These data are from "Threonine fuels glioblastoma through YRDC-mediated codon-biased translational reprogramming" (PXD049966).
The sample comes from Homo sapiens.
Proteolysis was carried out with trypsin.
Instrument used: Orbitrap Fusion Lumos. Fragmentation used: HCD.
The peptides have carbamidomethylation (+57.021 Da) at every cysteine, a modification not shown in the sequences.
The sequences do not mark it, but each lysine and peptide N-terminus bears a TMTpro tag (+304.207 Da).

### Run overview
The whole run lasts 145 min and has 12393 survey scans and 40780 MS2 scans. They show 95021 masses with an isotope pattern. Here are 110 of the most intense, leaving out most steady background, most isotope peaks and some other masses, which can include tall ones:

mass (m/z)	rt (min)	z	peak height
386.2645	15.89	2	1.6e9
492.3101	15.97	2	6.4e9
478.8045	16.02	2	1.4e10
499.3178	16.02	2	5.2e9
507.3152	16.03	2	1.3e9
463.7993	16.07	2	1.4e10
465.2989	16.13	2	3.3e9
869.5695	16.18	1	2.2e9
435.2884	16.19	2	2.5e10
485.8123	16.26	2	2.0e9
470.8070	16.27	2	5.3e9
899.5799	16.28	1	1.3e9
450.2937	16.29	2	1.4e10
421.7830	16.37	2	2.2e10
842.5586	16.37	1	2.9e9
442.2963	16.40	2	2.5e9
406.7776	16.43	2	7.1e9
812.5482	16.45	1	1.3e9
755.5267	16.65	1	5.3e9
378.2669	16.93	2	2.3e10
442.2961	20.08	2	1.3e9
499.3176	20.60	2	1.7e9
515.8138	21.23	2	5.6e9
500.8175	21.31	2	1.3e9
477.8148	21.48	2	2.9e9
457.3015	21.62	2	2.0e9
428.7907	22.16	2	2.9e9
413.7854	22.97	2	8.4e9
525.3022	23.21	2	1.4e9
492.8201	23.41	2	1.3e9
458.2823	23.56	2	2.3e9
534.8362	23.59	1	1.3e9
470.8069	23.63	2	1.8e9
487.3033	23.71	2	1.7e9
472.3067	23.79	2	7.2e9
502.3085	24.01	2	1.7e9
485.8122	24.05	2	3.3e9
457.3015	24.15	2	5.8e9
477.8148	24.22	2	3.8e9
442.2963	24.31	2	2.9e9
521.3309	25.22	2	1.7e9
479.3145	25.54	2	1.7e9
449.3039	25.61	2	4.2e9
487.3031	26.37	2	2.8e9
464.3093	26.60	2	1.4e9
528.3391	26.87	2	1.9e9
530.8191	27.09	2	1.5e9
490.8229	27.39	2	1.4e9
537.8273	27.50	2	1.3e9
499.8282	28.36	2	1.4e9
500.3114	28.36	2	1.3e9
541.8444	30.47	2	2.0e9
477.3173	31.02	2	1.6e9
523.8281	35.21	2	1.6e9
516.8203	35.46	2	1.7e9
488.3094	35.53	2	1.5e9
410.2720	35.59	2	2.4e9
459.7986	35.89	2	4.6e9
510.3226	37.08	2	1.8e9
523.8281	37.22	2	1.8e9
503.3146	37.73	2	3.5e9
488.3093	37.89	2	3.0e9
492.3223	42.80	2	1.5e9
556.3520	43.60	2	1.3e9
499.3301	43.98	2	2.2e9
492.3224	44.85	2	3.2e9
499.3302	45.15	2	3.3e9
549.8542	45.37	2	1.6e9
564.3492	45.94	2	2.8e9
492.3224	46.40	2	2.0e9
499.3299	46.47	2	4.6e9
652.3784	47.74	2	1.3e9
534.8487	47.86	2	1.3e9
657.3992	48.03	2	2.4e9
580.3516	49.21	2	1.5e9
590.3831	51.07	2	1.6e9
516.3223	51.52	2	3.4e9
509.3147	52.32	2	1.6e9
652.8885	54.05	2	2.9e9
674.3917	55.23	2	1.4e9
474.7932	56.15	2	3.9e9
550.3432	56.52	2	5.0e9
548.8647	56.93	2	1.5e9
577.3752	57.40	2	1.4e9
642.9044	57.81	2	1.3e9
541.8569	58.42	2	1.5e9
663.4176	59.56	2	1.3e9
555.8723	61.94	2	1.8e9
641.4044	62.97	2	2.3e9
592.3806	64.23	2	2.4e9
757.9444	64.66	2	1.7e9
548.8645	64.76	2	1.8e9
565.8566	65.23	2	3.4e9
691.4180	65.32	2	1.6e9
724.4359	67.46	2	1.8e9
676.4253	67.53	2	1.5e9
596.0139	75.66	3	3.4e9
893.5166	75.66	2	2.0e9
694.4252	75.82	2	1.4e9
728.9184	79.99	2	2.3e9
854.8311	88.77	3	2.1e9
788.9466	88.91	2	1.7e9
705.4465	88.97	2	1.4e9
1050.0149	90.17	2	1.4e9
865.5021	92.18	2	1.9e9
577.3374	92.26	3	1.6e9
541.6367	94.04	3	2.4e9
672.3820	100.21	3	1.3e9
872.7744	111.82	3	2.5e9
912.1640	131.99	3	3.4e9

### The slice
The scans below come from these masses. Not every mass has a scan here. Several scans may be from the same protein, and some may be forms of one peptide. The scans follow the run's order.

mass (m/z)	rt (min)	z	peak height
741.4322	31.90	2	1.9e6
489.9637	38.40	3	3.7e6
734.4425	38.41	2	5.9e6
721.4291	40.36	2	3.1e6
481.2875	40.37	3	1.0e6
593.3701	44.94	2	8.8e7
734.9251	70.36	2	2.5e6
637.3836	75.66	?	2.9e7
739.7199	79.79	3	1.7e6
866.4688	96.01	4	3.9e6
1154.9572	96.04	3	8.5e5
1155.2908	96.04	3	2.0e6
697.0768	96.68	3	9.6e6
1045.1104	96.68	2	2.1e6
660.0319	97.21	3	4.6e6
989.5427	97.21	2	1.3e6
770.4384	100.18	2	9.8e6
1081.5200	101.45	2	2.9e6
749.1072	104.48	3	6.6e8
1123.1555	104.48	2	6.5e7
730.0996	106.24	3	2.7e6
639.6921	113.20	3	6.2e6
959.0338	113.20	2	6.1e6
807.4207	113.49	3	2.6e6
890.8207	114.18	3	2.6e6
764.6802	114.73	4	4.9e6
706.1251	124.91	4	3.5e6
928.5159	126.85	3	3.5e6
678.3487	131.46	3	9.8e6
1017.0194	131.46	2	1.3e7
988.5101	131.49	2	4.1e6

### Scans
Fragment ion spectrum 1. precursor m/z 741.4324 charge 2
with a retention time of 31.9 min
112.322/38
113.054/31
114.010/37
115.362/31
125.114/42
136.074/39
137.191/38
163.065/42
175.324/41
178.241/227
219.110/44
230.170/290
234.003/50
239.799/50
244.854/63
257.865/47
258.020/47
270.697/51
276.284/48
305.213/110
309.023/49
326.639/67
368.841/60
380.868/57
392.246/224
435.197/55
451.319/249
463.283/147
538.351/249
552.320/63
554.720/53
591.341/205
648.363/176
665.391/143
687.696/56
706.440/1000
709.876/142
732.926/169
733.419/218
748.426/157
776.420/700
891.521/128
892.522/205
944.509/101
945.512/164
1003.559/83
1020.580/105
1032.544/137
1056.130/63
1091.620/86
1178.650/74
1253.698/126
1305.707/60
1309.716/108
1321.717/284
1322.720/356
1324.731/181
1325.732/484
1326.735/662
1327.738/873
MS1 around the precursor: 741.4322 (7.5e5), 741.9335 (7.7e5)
What it could be:
* SAQGQPASK (confidence 99%)
From: DNA-binding protein SMUBP-2 (IGHMBP2, P38935)
Ions assigned: intact tag (305.213), b1 (392.246), y1 (451.319), b2 (463.283), y2 (538.351), b3 (591.341), b4 (648.363), y4 (706.440), a5 (748.426), b5 (776.420), y6 (891.521), b7 (944.509)

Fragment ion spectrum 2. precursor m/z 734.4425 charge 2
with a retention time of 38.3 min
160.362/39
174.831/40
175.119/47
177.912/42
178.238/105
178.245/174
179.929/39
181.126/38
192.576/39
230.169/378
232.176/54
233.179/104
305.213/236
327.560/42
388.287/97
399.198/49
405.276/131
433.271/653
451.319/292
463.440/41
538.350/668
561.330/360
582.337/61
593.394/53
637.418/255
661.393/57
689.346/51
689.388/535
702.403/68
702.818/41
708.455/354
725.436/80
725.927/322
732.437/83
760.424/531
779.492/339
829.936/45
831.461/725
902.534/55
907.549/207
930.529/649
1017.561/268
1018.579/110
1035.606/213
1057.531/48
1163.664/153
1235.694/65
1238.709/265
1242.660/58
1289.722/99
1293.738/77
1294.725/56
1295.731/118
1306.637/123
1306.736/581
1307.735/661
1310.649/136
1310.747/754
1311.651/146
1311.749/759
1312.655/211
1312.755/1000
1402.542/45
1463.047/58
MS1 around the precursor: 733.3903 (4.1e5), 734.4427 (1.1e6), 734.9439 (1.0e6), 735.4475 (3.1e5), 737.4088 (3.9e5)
What it could be:
* QQQAAVSK (confidence 99%)
From: Syndetin (VPS50, Q96JG6)
Ions assigned: intact tag (305.213), QQAA internal (399.198), a1 (405.276), b1 (433.271), y1 (451.319), y2 (538.350), b2 (561.330), y3 (637.418), a3 (661.393), b3 (689.388), y4 (708.455), precursor-18^2+ (725.436), precursor-17^2+ (725.927), b4 (760.424), y5 (779.492), b5 (831.461), a6 (902.534), y6 (907.549), b6 (930.529), b7 (1017.561), y7-17 (1018.579), y7 (1035.606)

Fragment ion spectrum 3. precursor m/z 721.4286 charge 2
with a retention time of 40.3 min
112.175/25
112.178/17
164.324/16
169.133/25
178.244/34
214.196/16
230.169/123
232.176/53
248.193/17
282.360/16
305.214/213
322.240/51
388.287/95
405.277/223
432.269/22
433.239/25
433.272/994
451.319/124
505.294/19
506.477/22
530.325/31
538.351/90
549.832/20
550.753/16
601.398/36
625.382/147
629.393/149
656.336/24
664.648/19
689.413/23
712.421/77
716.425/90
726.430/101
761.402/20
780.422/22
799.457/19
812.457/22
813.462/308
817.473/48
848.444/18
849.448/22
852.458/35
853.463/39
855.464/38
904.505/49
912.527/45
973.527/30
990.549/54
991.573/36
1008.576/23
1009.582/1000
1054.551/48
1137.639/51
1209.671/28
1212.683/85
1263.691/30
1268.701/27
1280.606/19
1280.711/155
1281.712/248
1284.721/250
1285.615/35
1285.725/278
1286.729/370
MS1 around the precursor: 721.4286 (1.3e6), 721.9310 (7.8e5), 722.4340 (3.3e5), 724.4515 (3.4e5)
What it could be:
* QPVSTSSK (confidence 99%)
From: Syndetin (VPS50, Q96JG6)
Ions assigned: intact tag (305.214), a1 (405.277), b1 (433.272), y1 (451.319), y7^2+ (505.294), b2 (530.325), y2 (538.351), a3 (601.398), y3 (625.382), b3 (629.393), precursor-18^2+ (712.421), b4 (716.425), y4 (726.430), b5-18 (799.457), y5 (813.462), b5 (817.473), b6 (904.505), y6 (912.527), b7-18 (973.527), y7-18 (991.573), y7 (1009.582)

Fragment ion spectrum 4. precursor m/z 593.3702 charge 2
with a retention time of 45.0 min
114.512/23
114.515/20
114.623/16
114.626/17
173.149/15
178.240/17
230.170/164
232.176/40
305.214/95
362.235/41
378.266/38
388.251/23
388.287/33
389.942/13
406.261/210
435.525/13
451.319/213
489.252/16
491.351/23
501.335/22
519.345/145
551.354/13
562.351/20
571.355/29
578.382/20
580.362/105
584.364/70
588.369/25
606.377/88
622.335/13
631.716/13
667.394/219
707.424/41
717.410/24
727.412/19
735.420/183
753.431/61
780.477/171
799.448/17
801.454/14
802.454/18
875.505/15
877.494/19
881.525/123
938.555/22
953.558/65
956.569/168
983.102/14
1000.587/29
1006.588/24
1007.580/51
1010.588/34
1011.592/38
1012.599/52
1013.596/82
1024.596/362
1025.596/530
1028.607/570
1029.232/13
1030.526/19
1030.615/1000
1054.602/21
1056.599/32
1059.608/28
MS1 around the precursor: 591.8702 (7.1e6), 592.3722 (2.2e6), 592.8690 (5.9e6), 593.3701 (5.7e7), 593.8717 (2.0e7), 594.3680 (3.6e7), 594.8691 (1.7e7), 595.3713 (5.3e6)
What it could be: no peptide assigned

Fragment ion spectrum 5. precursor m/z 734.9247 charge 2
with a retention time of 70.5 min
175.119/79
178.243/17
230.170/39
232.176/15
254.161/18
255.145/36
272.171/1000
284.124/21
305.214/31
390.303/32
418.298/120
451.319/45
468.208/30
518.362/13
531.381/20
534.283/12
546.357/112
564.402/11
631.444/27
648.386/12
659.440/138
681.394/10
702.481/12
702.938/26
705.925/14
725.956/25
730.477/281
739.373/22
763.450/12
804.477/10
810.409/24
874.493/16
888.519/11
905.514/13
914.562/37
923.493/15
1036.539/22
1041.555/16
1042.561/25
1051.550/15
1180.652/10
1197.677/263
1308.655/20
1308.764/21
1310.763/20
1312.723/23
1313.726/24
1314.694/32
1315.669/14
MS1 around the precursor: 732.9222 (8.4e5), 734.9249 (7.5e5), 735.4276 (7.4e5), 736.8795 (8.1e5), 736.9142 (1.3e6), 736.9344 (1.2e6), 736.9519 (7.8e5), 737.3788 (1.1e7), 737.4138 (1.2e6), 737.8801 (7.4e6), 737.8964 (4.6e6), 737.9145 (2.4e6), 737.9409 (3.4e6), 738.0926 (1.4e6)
What it could be:
* LQLAPSPADPR (confidence 99%)
From: tRNA endonuclease ANKZF1 (ANKZF1, Q9H8Y5)
Ions assigned: y1 (175.119), y2-18 (254.161), y2-17 (255.145), y2 (272.171), PAD internal (284.124), intact tag (305.214), a1 (390.303), b1 (418.298), PSPAD internal (468.208), a2 (518.362), b2 (546.357), a3 (631.444), b3 (659.440), a4 (702.481), b4 (730.477), y7 (739.373), y8 (810.409), b6 (914.562), y9 (923.493), y10 (1051.550), b9-17 (1180.652), b9 (1197.677)

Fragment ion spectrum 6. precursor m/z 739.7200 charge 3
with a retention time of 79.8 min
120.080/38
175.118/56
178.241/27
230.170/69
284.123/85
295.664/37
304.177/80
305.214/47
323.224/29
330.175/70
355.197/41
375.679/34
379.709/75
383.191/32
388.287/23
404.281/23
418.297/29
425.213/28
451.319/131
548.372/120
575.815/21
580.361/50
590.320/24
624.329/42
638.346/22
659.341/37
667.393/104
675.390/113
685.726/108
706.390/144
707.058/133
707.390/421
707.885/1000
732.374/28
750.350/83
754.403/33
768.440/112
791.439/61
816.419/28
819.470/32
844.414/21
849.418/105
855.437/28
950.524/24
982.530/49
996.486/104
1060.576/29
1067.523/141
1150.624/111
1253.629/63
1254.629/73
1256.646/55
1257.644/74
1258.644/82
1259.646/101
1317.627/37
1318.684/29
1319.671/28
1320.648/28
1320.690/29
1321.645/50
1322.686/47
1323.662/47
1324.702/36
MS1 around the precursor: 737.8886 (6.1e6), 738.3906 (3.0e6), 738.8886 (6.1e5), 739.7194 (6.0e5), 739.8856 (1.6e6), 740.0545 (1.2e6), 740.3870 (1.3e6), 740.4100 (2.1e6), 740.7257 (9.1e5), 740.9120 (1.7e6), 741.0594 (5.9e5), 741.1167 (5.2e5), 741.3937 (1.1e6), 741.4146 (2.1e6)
What it could be:
* GNNCVFAPADVTSEK (confidence 99%)
From: 3-hydroxyacyl-CoA dehydrogenase type-2 (HSD17B10, Q99714)
Ions assigned: immonium F (120.080), PAD internal (284.123), intact tag (305.214), PADV internal (383.191), y1 (451.319), y8^2+ (575.815), y2 (580.361), b3 (590.320), y3 (667.393), b4 (750.350), y4 (768.440), b5 (849.418), y6 (982.530), b6 (996.486), b7 (1067.523), y8 (1150.624)

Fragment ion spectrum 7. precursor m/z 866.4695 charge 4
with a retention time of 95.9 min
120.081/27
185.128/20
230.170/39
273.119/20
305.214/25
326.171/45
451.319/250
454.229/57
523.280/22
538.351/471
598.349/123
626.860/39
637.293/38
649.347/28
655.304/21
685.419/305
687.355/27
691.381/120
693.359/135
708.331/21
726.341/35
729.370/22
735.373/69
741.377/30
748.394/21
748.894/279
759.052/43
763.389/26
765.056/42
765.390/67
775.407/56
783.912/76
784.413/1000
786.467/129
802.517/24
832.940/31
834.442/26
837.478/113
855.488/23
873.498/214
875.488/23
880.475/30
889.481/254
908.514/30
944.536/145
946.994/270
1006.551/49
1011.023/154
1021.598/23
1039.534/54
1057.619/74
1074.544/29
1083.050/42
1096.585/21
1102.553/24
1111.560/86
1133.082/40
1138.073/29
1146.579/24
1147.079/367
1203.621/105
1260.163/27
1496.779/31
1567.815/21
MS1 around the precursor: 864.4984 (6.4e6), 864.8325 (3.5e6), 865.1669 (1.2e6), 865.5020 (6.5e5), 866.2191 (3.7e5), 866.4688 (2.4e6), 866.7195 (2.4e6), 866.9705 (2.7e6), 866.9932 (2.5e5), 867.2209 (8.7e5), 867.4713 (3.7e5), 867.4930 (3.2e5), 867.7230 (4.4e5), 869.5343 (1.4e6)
What it could be:
* SQENKGEDAPLDQGSGAILASTFSK (confidence 99%)
From: tRNA (guanine-N(7)-)-methyltransferase non-catalytic subunit WDR4 (WDR4, P57081)
Ions assigned: immonium F (120.081), AI internal (185.128), QGS internal (273.119), intact tag (305.214), PLD internal (326.171), y1 (451.319), PLDQ internal (454.229), y2 (538.351), b5^2+ (598.349), b6^2+ (626.860), b3 (649.347), y3 (685.419), b7^2+ (691.381), b8^2+ (748.894), b4 (763.389), b9-18^2+ (775.407), b9^2+ (784.413), y4 (786.467), b10^2+ (832.940), y14-18^2+ (834.442), y5-18 (855.488), y5 (873.498), b11-18^2+ (880.475), b11^2+ (889.481), y6 (944.536), b12^2+ (946.994), b13^2+ (1011.023), b14^2+ (1039.534), y7 (1057.619), b15-17^2+ (1074.544), b15^2+ (1083.050), b16-18^2+ (1102.553), b16^2+ (1111.560), b17-18^2+ (1138.073), b17^2+ (1147.079), b18^2+ (1203.621), b19^2+ (1260.163), b8 (1496.779), b9 (1567.815)

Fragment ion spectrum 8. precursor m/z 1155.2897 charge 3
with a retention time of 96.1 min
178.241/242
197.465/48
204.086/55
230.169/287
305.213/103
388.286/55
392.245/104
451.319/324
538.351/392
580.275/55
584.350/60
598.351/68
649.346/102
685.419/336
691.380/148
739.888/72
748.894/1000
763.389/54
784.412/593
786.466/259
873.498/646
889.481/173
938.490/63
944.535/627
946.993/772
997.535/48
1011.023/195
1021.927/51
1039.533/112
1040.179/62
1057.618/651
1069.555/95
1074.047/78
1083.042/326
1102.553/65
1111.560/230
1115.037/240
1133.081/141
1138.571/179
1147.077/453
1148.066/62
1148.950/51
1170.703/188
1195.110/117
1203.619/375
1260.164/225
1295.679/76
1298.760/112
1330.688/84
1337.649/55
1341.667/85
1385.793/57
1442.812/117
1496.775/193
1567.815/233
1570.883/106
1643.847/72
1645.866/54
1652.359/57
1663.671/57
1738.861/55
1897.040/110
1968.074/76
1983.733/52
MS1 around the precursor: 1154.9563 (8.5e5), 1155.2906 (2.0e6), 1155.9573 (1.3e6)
What it could be:
* SQENKGEDAPLDQGSGAILASTFSK selected as M+1 (confidence 99%)
From: tRNA (guanine-N(7)-)-methyltransferase non-catalytic subunit WDR4 (WDR4, P57081)
Ions assigned: intact tag (305.213), b1 (392.245), y1 (451.319), y2 (538.351), b5^2+ (598.351), b3 (649.346), y3 (685.419), b7^2+ (691.380), b8-18^2+ (739.888), b8^2+ (748.894), b4 (763.389), b9^2+ (784.412), y4 (786.466), y5 (873.498), b11^2+ (889.481), y6 (944.535), b12^2+ (946.993), b13^2+ (1011.023), b14^2+ (1039.533), y7 (1057.618), b15-18^2+ (1074.047), b15^2+ (1083.042), b16-18^2+ (1102.553), b16^2+ (1111.560), b17-17^2+ (1138.571), b17^2+ (1147.077), precursor-18^3+ (1148.950), y8 (1170.703), b18-17^2+ (1195.110), b18^2+ (1203.619), b19^2+ (1260.164), b20^2+ (1295.679), y10 (1298.760), b21-17^2+ (1330.688), y11 (1385.793), y12 (1442.812), b8 (1496.775), b9 (1567.815), y13 (1570.883)

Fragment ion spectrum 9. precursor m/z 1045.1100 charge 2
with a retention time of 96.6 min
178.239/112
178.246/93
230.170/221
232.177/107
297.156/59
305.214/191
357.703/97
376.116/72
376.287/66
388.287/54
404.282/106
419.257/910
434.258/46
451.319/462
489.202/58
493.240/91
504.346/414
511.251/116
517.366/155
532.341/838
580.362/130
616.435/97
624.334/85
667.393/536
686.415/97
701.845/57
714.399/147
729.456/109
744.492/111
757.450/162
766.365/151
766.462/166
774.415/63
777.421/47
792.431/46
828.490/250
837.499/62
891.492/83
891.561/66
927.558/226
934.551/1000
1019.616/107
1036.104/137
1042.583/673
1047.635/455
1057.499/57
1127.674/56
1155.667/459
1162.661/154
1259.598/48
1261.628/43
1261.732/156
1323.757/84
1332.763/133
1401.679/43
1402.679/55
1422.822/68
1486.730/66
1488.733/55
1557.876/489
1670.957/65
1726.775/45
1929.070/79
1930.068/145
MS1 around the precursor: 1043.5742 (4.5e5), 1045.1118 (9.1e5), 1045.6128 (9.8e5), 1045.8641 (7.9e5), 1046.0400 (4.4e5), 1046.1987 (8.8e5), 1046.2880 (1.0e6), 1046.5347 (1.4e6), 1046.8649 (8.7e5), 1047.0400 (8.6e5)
What it could be:
* NLPGAAVDLPAVSEK (confidence 99%)
From: Pyruvate kinase PKM (PKM, P14618)
Ions assigned: PGAA internal (297.156), intact tag (305.214), b1 (419.257), y1 (451.319), a2 (504.346), PGAAVD internal (511.251), b2 (532.341), y2 (580.362), y3 (667.393), b4 (686.415), a5 (729.456), b5 (757.450), y4 (766.462), b6 (828.490), y5 (837.499), b7 (927.558), y6 (934.551), precursor-18^2+ (1036.104), b8 (1042.583), y7 (1047.635), a9 (1127.674), b9 (1155.667), y8 (1162.661), y9 (1261.732), b11 (1323.757), y10 (1332.763), b12 (1422.822), y13 (1557.876), y14 (1670.957)

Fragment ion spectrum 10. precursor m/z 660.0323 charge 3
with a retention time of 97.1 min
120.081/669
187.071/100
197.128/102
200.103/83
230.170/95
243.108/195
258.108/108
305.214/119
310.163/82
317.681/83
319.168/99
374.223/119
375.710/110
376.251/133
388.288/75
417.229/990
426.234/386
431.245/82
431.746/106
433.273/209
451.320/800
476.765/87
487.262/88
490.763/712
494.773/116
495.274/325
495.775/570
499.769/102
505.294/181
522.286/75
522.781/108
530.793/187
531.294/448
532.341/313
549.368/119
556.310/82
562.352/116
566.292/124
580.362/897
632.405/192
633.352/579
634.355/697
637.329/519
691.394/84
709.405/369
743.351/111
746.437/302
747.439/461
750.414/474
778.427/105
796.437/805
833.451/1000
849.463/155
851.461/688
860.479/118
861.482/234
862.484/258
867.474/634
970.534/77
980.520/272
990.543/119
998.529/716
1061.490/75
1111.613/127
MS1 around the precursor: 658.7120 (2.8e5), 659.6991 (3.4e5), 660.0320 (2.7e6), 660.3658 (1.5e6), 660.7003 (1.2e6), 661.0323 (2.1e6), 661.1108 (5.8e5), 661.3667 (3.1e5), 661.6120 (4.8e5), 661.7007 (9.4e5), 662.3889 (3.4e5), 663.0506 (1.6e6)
What it could be:
* CTALTFIASEEK (confidence 99%)
From: tRNA (guanine-N(7)-)-methyltransferase non-catalytic subunit WDR4 (WDR4, P57081)
Ions assigned: immonium F (120.081), intact tag (305.214), y1 (451.320), y2-18 (562.352), b2 (566.292), y2 (580.362), b3 (637.329), y3-18 (691.394), y3 (709.405), b4 (750.414), y4-18 (778.427), y4 (796.437), b5-18 (833.451), y5-18 (849.463), b5 (851.461), y5 (867.474), a6 (970.534), b6-18 (980.520), b6 (998.529), b7 (1111.613)

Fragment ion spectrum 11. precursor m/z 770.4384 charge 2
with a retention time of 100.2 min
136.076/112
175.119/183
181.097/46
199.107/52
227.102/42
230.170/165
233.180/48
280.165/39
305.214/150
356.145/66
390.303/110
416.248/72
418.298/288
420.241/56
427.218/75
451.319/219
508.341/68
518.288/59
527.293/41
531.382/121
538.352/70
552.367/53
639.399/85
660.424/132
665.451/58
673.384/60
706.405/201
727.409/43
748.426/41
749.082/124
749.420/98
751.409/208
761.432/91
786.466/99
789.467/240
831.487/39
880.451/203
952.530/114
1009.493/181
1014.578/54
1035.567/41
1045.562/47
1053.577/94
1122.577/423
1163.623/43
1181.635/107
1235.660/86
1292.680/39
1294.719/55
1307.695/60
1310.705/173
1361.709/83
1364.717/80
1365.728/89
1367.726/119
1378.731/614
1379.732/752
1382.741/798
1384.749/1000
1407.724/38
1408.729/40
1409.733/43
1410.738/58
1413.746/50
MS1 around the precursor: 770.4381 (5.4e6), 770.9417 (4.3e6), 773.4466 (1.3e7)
What it could be:
* LLEEYTQLAR (confidence 99%)
From: Deaminated glutathione amidase (NIT1, Q86X76)
Ions assigned: immonium Y (136.076), y1 (175.119), intact tag (305.214), a1 (390.303), b1 (418.298), b2 (531.382), b3 (660.424), y6 (751.409), precursor-18^2+ (761.432), b4 (789.467), y7 (880.451), b5 (952.530), y8 (1009.493), b6-18 (1035.567), b6 (1053.577), y9 (1122.577), b7-18 (1163.623), b7 (1181.635), b8 (1294.719)

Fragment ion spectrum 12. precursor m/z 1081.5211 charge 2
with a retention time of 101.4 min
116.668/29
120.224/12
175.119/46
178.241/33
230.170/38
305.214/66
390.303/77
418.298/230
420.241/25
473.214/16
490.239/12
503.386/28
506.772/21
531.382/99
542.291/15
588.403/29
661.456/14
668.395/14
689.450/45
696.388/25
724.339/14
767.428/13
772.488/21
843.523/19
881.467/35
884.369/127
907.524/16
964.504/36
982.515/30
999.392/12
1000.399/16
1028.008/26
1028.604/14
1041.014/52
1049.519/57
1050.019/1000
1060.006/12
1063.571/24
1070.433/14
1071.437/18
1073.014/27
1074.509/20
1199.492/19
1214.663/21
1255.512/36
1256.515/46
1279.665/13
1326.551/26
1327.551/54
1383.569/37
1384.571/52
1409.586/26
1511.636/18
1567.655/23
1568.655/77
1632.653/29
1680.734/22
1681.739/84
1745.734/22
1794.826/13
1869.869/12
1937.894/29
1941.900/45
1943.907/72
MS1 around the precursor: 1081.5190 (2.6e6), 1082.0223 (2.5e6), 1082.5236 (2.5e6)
What it could be: no peptide assigned

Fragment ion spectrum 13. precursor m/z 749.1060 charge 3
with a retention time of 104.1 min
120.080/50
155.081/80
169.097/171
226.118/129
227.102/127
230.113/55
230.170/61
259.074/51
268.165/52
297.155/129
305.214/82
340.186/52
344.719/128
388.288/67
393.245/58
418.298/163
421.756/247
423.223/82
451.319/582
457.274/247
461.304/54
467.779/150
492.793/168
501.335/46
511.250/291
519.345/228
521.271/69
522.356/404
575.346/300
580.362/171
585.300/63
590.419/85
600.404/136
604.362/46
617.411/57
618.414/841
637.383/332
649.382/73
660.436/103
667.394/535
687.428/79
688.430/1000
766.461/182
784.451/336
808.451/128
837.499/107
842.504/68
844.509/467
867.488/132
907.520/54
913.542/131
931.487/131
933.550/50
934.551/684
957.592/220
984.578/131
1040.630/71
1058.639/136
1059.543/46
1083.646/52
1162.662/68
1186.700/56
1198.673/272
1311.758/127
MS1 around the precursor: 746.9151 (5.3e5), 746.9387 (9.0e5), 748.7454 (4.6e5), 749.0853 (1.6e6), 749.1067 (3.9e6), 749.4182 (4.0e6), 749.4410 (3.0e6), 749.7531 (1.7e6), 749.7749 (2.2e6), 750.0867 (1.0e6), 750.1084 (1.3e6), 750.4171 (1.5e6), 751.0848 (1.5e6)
Compared with scan 9, this peptide measures about 156.09 Da heavier. The peaks in common include that scan's y1, y2, y3, y4, y5, y6 and y8. Moved by the same mass: that scan's b1 to 575.346 (b3 here), b2 to 688.430 (b4 here), b4 to 842.504 (b6 here), b5 to 913.542 (b7 here), b6 to 984.578 (b8 here).
What it could be:
* GVNLPGAAVDLPAVSEK (confidence 99%)
From: Pyruvate kinase PKM (PKM, P14618)
Ions assigned: PG internal (155.081), PA internal (169.097), PGA internal (226.118), LPG internal (268.165), PGAA internal (297.155), intact tag (305.214), y1 (451.319), b2 (461.304), y6^2+ (467.779), PGAAVD internal (511.250), b3 (575.346), y2 (580.362), y3-18 (649.382), a4 (660.436), y3 (667.394), b4 (688.430), y4 (766.461), y5 (837.499), b6 (842.504), b7 (913.542), y6 (934.551), b8 (984.578), b9 (1083.646), y8 (1162.662), b10 (1198.673), b11 (1311.758)

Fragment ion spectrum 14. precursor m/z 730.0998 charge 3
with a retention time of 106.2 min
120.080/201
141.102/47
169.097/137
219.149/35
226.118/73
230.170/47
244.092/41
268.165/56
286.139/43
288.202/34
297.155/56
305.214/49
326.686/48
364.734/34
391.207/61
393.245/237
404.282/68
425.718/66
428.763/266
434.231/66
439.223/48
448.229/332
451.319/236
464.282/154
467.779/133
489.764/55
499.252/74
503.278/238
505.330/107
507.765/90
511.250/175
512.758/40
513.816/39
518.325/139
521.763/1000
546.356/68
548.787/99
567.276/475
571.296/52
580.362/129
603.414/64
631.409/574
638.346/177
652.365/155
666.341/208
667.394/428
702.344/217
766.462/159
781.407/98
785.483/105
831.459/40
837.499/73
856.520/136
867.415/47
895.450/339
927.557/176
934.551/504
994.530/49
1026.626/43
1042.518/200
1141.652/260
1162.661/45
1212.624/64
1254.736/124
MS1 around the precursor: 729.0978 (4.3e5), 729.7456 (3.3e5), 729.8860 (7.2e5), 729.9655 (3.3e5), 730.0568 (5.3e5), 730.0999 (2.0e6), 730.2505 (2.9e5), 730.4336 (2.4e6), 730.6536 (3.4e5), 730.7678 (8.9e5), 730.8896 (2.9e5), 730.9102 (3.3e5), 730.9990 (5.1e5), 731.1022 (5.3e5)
Relative to scan 13, this peptide measures about 57.02 Da lighter. Shared peaks include scan 13's y1, y2, y3, y4, y5, y6, y6^2+ and y8. Shifted by that mass: scan 13's b2 to 404.282 (b1 here), b3 to 518.325 (b2 here), b4 to 631.409 (b3 here), b6 to 785.483 (b5 here), b7 to 856.520 (b6 here).
What it could be:
* VNLPGAAVDLPAVSEK (confidence 99%)
From: Pyruvate kinase PKM (PKM, P14618)
Ions assigned: PGA internal (226.118), LPG internal (268.165), AVD internal (286.139), PGAA internal (297.155), intact tag (305.214), b1 (404.282), y1 (451.319), y6^2+ (467.779), PGAAVD internal (511.250), b2 (518.325), y2 (580.362), a3 (603.414), b3 (631.409), y3 (667.394), y4 (766.462), b5 (785.483), y5 (837.499), b6 (856.520), b7 (927.557), y6 (934.551), b8 (1026.626), b9 (1141.652), y8 (1162.661), b10 (1254.736)

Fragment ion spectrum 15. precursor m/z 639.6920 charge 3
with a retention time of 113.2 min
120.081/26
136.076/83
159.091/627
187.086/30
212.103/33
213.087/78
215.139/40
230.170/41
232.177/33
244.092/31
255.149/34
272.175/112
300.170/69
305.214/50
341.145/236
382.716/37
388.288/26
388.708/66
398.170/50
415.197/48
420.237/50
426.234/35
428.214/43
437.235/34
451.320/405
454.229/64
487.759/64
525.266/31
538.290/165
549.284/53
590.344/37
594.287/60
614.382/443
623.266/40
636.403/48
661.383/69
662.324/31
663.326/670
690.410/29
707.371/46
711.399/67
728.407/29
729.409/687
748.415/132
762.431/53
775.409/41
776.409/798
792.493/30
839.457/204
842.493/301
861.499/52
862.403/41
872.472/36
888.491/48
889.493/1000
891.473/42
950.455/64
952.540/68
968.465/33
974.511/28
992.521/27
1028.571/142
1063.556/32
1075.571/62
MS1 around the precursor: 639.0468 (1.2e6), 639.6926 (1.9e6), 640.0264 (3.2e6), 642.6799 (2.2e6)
What it could be:
* DENILWLDYK (confidence 99%)
From: Pyruvate kinase PKM (PKM, P14618)
Ions assigned: immonium Y (136.076), immonium W (159.091), EN internal (244.092), LW-28 internal (272.175), LW internal (300.170), intact tag (305.214), WLD internal (415.197), b1 (420.237), y1 (451.320), b2 (549.284), y2 (614.382), b3 (663.326), y3-18 (711.399), y3 (729.409), a4 (748.415), b4 (776.409), y4 (842.493), a5 (861.499), b5-17 (872.472), b5 (889.493), y5 (1028.571), b6 (1075.571)

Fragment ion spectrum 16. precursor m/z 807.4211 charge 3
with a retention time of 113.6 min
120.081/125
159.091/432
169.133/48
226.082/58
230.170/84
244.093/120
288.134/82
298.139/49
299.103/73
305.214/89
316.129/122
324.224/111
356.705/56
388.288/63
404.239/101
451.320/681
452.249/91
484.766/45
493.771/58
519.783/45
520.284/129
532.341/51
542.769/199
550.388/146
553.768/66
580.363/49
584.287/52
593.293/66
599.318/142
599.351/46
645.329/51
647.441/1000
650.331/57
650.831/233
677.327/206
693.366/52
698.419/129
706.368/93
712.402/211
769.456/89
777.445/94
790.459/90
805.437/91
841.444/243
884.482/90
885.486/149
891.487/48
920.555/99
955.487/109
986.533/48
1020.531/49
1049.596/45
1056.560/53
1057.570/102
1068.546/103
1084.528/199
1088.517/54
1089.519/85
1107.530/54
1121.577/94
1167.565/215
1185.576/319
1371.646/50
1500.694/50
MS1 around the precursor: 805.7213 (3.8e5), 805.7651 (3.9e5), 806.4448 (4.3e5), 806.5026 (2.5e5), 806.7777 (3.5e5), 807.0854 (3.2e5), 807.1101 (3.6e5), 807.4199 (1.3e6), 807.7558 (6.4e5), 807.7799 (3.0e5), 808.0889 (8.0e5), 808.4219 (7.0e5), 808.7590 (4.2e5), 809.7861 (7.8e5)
What it could be:
* M(+15.99)FLENETWELCPVK (confidence 99%)
From: Syndetin (VPS50, Q96JG6)
Ions assigned: immonium F (120.081), immonium W (159.091), EN-18 internal (226.082), EN internal (244.093), TW internal (288.134), intact tag (305.214), WE internal (316.129), y3^2+ (324.224), y4^2+ (404.239), y1 (451.320), b1 (452.249), y2 (550.388), b2 (599.318), y3 (647.441), b3 (712.402), b4-64 (777.445), b4 (841.444), b5-64 (891.487), y5 (920.555), b5 (955.487), b6-64 (1020.531), y6 (1049.596), b6 (1084.528), b7-64 (1121.577), b7-18 (1167.565), b7 (1185.576), b8 (1371.646), b9 (1500.694)

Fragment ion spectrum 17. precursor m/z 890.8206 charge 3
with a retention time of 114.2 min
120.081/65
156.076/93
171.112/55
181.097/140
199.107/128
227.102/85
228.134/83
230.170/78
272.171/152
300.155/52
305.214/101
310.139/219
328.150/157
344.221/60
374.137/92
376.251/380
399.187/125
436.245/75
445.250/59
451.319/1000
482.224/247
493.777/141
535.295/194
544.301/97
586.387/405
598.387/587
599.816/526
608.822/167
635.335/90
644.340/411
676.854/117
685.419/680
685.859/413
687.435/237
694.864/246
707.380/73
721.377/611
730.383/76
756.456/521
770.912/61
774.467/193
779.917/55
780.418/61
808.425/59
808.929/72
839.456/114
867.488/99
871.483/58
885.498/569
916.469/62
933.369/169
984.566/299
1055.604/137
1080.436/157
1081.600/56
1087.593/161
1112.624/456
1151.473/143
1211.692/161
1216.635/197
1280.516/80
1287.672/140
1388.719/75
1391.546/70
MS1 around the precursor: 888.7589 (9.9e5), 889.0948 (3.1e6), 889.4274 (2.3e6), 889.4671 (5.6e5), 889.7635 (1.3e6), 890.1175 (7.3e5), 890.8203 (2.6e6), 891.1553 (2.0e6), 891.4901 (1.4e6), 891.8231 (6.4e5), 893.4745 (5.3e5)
What it could be:
* APITSDPTEATAVGAVEASFK (confidence 99%)
From: Pyruvate kinase PKM (PKM, P14618)
Ions assigned: immonium F (120.081), AV internal (171.112), PT-18 internal (181.097), PT internal (199.107), AVG internal (228.134), AVE internal (300.155), intact tag (305.214), PTE-18 internal (310.139), PTE internal (328.150), b1 (376.251), PTEA internal (399.187), y1 (451.319), b3 (586.387), y2 (598.387), y3 (685.419), b4 (687.435), y4 (756.456), b5 (774.467), y5-18 (867.488), b6-18 (871.483), y5 (885.498), y6 (984.566), y7 (1055.604), b8 (1087.593), y8 (1112.624), y9 (1211.692), b9 (1216.635), b10 (1287.672), b11 (1388.719)

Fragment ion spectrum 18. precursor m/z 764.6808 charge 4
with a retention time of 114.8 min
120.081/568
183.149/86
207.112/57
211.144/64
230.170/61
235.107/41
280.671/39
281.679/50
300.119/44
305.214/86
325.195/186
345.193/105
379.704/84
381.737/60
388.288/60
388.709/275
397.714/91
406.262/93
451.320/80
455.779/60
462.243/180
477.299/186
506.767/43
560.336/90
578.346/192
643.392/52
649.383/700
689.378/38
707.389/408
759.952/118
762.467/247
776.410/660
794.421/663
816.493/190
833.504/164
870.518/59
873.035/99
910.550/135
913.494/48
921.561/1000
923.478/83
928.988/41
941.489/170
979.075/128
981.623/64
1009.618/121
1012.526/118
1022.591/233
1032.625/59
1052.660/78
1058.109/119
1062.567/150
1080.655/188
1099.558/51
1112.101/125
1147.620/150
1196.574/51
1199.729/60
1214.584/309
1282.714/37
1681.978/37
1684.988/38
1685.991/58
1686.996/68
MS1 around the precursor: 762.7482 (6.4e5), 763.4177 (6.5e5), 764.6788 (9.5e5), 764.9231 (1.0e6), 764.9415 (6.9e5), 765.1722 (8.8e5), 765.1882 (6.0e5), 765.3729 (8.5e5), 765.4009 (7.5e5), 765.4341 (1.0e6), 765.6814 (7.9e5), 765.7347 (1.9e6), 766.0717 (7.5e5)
What it could be:
* TATESFASDPILYRPVAVALDT(-18.01)K (confidence 60%)
* TATESFASDPILYRPVAVALD(-18.01)TK (confidence 30%)
Positional isomers that this scan does not fully resolve.
From: Pyruvate kinase PKM (PKM, P14618)
Ions assigned (first sequence): immonium F (120.081), PI-28 internal (183.149), SF-28 internal (207.112), PI internal (211.144), SF internal (235.107), SDP internal (300.119), intact tag (305.214), y3^2+ (325.195), y4^2+ (381.737), b1 (406.262), y1 (451.320), b2 (477.299), b3-18 (560.336), b3 (578.346), PILYR internal (643.392), y3 (649.383), b4-18 (689.378), b4 (707.389), y11^2+ (759.952), y4 (762.467), b5-18 (776.410), b5 (794.421), y12^2+ (816.493), y5 (833.504), y13^2+ (873.035), a6 (913.494), y14^2+ (921.561), b6-18 (923.478), b14^2+ (928.988), b6 (941.489), y15^2+ (979.075), b7 (1012.526), y16^2+ (1022.591), y17^2+ (1058.109), b17^2+ (1062.567), b8 (1099.558), b18^2+ (1112.101), b19^2+ (1147.620), b9-18 (1196.574), y9 (1199.729), b9 (1214.584)

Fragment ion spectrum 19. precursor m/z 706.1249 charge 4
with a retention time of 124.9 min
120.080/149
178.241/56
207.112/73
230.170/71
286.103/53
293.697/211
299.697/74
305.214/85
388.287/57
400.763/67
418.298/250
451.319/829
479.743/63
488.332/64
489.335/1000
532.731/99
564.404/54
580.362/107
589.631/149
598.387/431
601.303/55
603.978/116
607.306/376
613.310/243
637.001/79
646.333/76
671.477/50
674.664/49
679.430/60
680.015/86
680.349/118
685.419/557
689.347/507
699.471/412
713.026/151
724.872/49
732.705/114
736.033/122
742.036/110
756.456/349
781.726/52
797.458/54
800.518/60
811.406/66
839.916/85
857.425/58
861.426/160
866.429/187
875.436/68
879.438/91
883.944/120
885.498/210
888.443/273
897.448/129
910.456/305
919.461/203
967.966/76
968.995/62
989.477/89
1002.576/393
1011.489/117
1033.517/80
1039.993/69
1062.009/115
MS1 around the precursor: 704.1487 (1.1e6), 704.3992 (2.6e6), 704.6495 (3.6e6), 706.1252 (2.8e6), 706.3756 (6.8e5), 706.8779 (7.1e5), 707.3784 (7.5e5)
Against scan 17, this peptide measures about 151.03 Da heavier. Recurring here: scan 17's y1, y2, y3, y4 and y5.
What it could be:
* LAPITSDPTEATAVGAVEASFK, carrying a calcium ion in place of two protons (+37.947 Da) at an undetermined site (confidence 90%)
From: Pyruvate kinase PKM (PKM, P14618)
Ions assigned: immonium F (120.080), y2^2+ (299.697), intact tag (305.214), b1 (418.298), y1 (451.319), b2 (489.335), y2 (598.387), a4 (671.477), y3 (685.419), b4 (699.471), y4 (756.456), b5 (800.518), y13^2+ (811.406), y5 (885.498), y15^2+ (910.456), y16^2+ (967.966), b7 (1002.576), y17^2+ (1011.489), y18^2+ (1062.009)

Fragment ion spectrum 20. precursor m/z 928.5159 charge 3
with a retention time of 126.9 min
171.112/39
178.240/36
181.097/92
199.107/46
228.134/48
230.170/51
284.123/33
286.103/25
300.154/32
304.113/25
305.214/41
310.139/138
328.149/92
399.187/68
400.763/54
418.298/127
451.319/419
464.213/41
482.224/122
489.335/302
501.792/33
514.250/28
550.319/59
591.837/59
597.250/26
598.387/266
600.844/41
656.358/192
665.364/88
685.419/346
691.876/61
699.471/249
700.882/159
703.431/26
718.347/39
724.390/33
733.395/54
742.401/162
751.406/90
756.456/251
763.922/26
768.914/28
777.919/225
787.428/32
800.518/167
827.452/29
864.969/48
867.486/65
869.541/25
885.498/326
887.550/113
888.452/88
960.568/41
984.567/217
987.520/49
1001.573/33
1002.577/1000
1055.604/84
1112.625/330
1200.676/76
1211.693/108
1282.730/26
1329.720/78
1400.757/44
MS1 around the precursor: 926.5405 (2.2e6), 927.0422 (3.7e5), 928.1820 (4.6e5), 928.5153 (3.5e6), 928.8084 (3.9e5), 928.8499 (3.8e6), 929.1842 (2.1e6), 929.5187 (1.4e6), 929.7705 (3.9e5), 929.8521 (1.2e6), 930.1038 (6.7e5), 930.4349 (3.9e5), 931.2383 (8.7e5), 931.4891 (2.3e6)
Relative to scan 19, this peptide measures about 37.94 Da lighter. Recurring here: scan 19's b4, b5, b7, y1, y2, y3, y4 and y5.
What it could be:
* LAPITSDPTEATAVGAVEASFK (confidence 99%)
From: Pyruvate kinase PKM (PKM, P14618)
Ions assigned: AV internal (171.112), PT-18 internal (181.097), PT internal (199.107), AVG internal (228.134), TSD-18 internal (286.103), AVE internal (300.154), TSD internal (304.113), intact tag (305.214), PTE-18 internal (310.139), PTE internal (328.149), PTEA internal (399.187), b1 (418.298), y1 (451.319), b2 (489.335), PITSD internal (514.250), y2 (598.387), y3 (685.419), b4 (699.471), y4 (756.456), b5 (800.518), y5-18 (867.486), b6-18 (869.541), y5 (885.498), b6 (887.550), y6 (984.567), b7 (1002.577), y7 (1055.604), y8 (1112.625), b9 (1200.676), y9 (1211.693), y10 (1282.730), b10 (1329.720), b11 (1400.757)

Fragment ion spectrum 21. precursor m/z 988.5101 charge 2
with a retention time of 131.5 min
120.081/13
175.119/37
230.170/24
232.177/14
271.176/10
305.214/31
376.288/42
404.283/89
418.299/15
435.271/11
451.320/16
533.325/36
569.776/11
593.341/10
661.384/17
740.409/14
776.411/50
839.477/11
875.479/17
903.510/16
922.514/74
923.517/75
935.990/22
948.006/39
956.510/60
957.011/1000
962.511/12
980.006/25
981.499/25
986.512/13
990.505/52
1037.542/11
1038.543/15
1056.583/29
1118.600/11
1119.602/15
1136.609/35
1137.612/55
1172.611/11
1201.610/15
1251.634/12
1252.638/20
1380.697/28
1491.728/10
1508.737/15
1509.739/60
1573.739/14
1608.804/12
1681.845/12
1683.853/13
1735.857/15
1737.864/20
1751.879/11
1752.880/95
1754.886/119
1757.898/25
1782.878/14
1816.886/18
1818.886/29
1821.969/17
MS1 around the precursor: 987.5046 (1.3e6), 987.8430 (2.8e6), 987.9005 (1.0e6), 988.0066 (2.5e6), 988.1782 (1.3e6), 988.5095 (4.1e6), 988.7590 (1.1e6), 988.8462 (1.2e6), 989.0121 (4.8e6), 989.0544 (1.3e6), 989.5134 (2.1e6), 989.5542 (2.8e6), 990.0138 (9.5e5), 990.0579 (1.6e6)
What it could be:
* VEQDVDM(+15.99)VFASFIR (confidence 99%)
From: Pyruvate kinase PKM (PKM, P14618)
Ions assigned: immonium F (120.081), y1 (175.119), y2-17 (271.176), intact tag (305.214), a1 (376.288), b1 (404.283), y3 (435.271), b2 (533.325), y5 (593.341), b3 (661.384), y6 (740.409), b4 (776.411), y7 (839.477), b5 (875.479), y8-64 (922.514), y8-64 iso1 (923.517), precursor-64^2+ (956.510), a6 (962.511), y8 (986.512), b6 (990.505), y9-64 (1037.542), y10-64 (1136.609), b8-64 (1172.611), y11-64 (1251.634), y13-64 (1508.737)

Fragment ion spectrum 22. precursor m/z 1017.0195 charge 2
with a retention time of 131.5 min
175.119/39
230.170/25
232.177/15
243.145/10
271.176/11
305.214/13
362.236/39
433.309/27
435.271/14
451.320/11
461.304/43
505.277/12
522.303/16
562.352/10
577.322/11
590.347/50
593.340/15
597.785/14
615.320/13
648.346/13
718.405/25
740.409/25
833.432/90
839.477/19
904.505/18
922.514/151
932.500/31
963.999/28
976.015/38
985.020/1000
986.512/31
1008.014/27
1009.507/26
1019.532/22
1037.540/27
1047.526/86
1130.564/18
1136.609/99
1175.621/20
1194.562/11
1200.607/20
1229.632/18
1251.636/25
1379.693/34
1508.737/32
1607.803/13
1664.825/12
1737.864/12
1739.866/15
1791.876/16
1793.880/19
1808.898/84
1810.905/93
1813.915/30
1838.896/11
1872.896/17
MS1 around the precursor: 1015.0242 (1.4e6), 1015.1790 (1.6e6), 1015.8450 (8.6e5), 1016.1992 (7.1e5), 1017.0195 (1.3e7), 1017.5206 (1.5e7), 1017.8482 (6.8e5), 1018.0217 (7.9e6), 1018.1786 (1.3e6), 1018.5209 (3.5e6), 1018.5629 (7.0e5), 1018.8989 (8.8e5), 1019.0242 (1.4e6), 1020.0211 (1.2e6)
Compared with scan 21, the neutral mass is about 57.02 Da heavier. The peaks in common include scan 21's y1, y3, y5, y6, y7 and y8. Moved by the same mass: scan 21's b1 to 461.304 (b2 here), b2 to 590.347 (b3 here), b3 to 718.405 (b4 here), b4 to 833.432 (b5 here), b5 to 932.500 (b6 here).
What it could be:
* GVEQDVDM(+15.99)VFASFIR (confidence 99%)
From: Pyruvate kinase PKM (PKM, P14618)
Ions assigned: y1 (175.119), y2-17 (271.176), intact tag (305.214), b1 (362.236), a2 (433.309), y3 (435.271), b2 (461.304), y4-17 (505.277), y4 (522.303), a3 (562.352), b3 (590.347), y5 (593.340), b4 (718.405), y6 (740.409), b5 (833.432), y7 (839.477), a6 (904.505), y8-64 (922.514), b6 (932.500), precursor-64^2+ (985.020), y8 (986.512), precursor-18^2+ (1008.014), a7 (1019.532), y9-64 (1037.540), b7 (1047.526), b8-64 (1130.564), y10-64 (1136.609), b8 (1194.562), y10 (1200.607), b9-64 (1229.632), y11-64 (1251.636), y12-64 (1379.693), y13-64 (1508.737), y14-64 (1607.803)

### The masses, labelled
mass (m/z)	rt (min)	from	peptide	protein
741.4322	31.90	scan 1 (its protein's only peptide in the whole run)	SAQGQPASK	IGHMBP2 (rests on one peptide)
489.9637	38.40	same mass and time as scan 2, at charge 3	QQQAAVSK	VPS50
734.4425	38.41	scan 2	QQQAAVSK	VPS50
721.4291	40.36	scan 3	QPVSTSSK	VPS50
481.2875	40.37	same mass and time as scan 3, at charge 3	QPVSTSSK	VPS50
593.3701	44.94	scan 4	unknown	-
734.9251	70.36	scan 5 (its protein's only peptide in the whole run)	LQLAPSPADPR	ANKZF1 (rests on one peptide)
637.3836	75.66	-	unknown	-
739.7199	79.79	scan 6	GNNCVFAPADVTSEK	HSD17B10
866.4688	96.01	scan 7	SQENKGEDAPLDQGSGAILASTFSK	WDR4
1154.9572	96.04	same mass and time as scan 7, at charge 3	SQENKGEDAPLDQGSGAILASTFSK	WDR4
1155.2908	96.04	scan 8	SQENKGEDAPLDQGSGAILASTFSK selected as M+1	WDR4
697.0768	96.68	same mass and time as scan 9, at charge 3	NLPGAAVDLPAVSEK	PKM
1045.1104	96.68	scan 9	NLPGAAVDLPAVSEK	PKM
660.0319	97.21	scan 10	CTALTFIASEEK	WDR4
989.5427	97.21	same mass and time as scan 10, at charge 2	CTALTFIASEEK	WDR4
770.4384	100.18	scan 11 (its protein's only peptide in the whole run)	LLEEYTQLAR	NIT1 (rests on one peptide)
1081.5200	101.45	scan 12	unknown	-
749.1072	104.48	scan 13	GVNLPGAAVDLPAVSEK	PKM
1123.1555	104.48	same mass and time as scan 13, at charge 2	GVNLPGAAVDLPAVSEK	PKM
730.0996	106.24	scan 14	VNLPGAAVDLPAVSEK	PKM
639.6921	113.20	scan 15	DENILWLDYK	PKM
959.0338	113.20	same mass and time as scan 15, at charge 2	DENILWLDYK	PKM
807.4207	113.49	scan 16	M(+15.99)FLENETWELCPVK	VPS50
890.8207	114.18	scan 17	APITSDPTEATAVGAVEASFK	PKM
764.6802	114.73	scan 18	TATESFASDPILYRPVAVALDT(-18.01)K (site uncertain)	PKM
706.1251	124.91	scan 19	LAPITSDPTEATAVGAVEASFK plus a calcium ion in place of two protons (+37.947 Da), site not determined	PKM
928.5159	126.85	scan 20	LAPITSDPTEATAVGAVEASFK	PKM
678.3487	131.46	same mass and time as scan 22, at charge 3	GVEQDVDM(+15.99)VFASFIR	PKM
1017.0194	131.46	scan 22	GVEQDVDM(+15.99)VFASFIR	PKM
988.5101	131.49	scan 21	VEQDVDM(+15.99)VFASFIR	PKM

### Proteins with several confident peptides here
- Scans 2, 3 and 16: 3 peptides of Syndetin (VPS50, Q96JG6). These scans cover residues 95-102, 462-475 and 502-509 of its 964 residues.
- Scans 7, 8 and 10: 2 peptides of tRNA (guanine-N(7)-)-methyltransferase non-catalytic subunit WDR4 (WDR4, P57081). These scans cover residues 47-71 and 105-116 of its 412 residues.
- Scans 9, 13, 14, 15, 17, 18, 19, 20, 21 and 22: 9 peptides of Pyruvate kinase PKM (PKM, P14618). These scans cover residues 93-115, 153-162, 208-224, 232-246 and 401-422 of its 531 residues.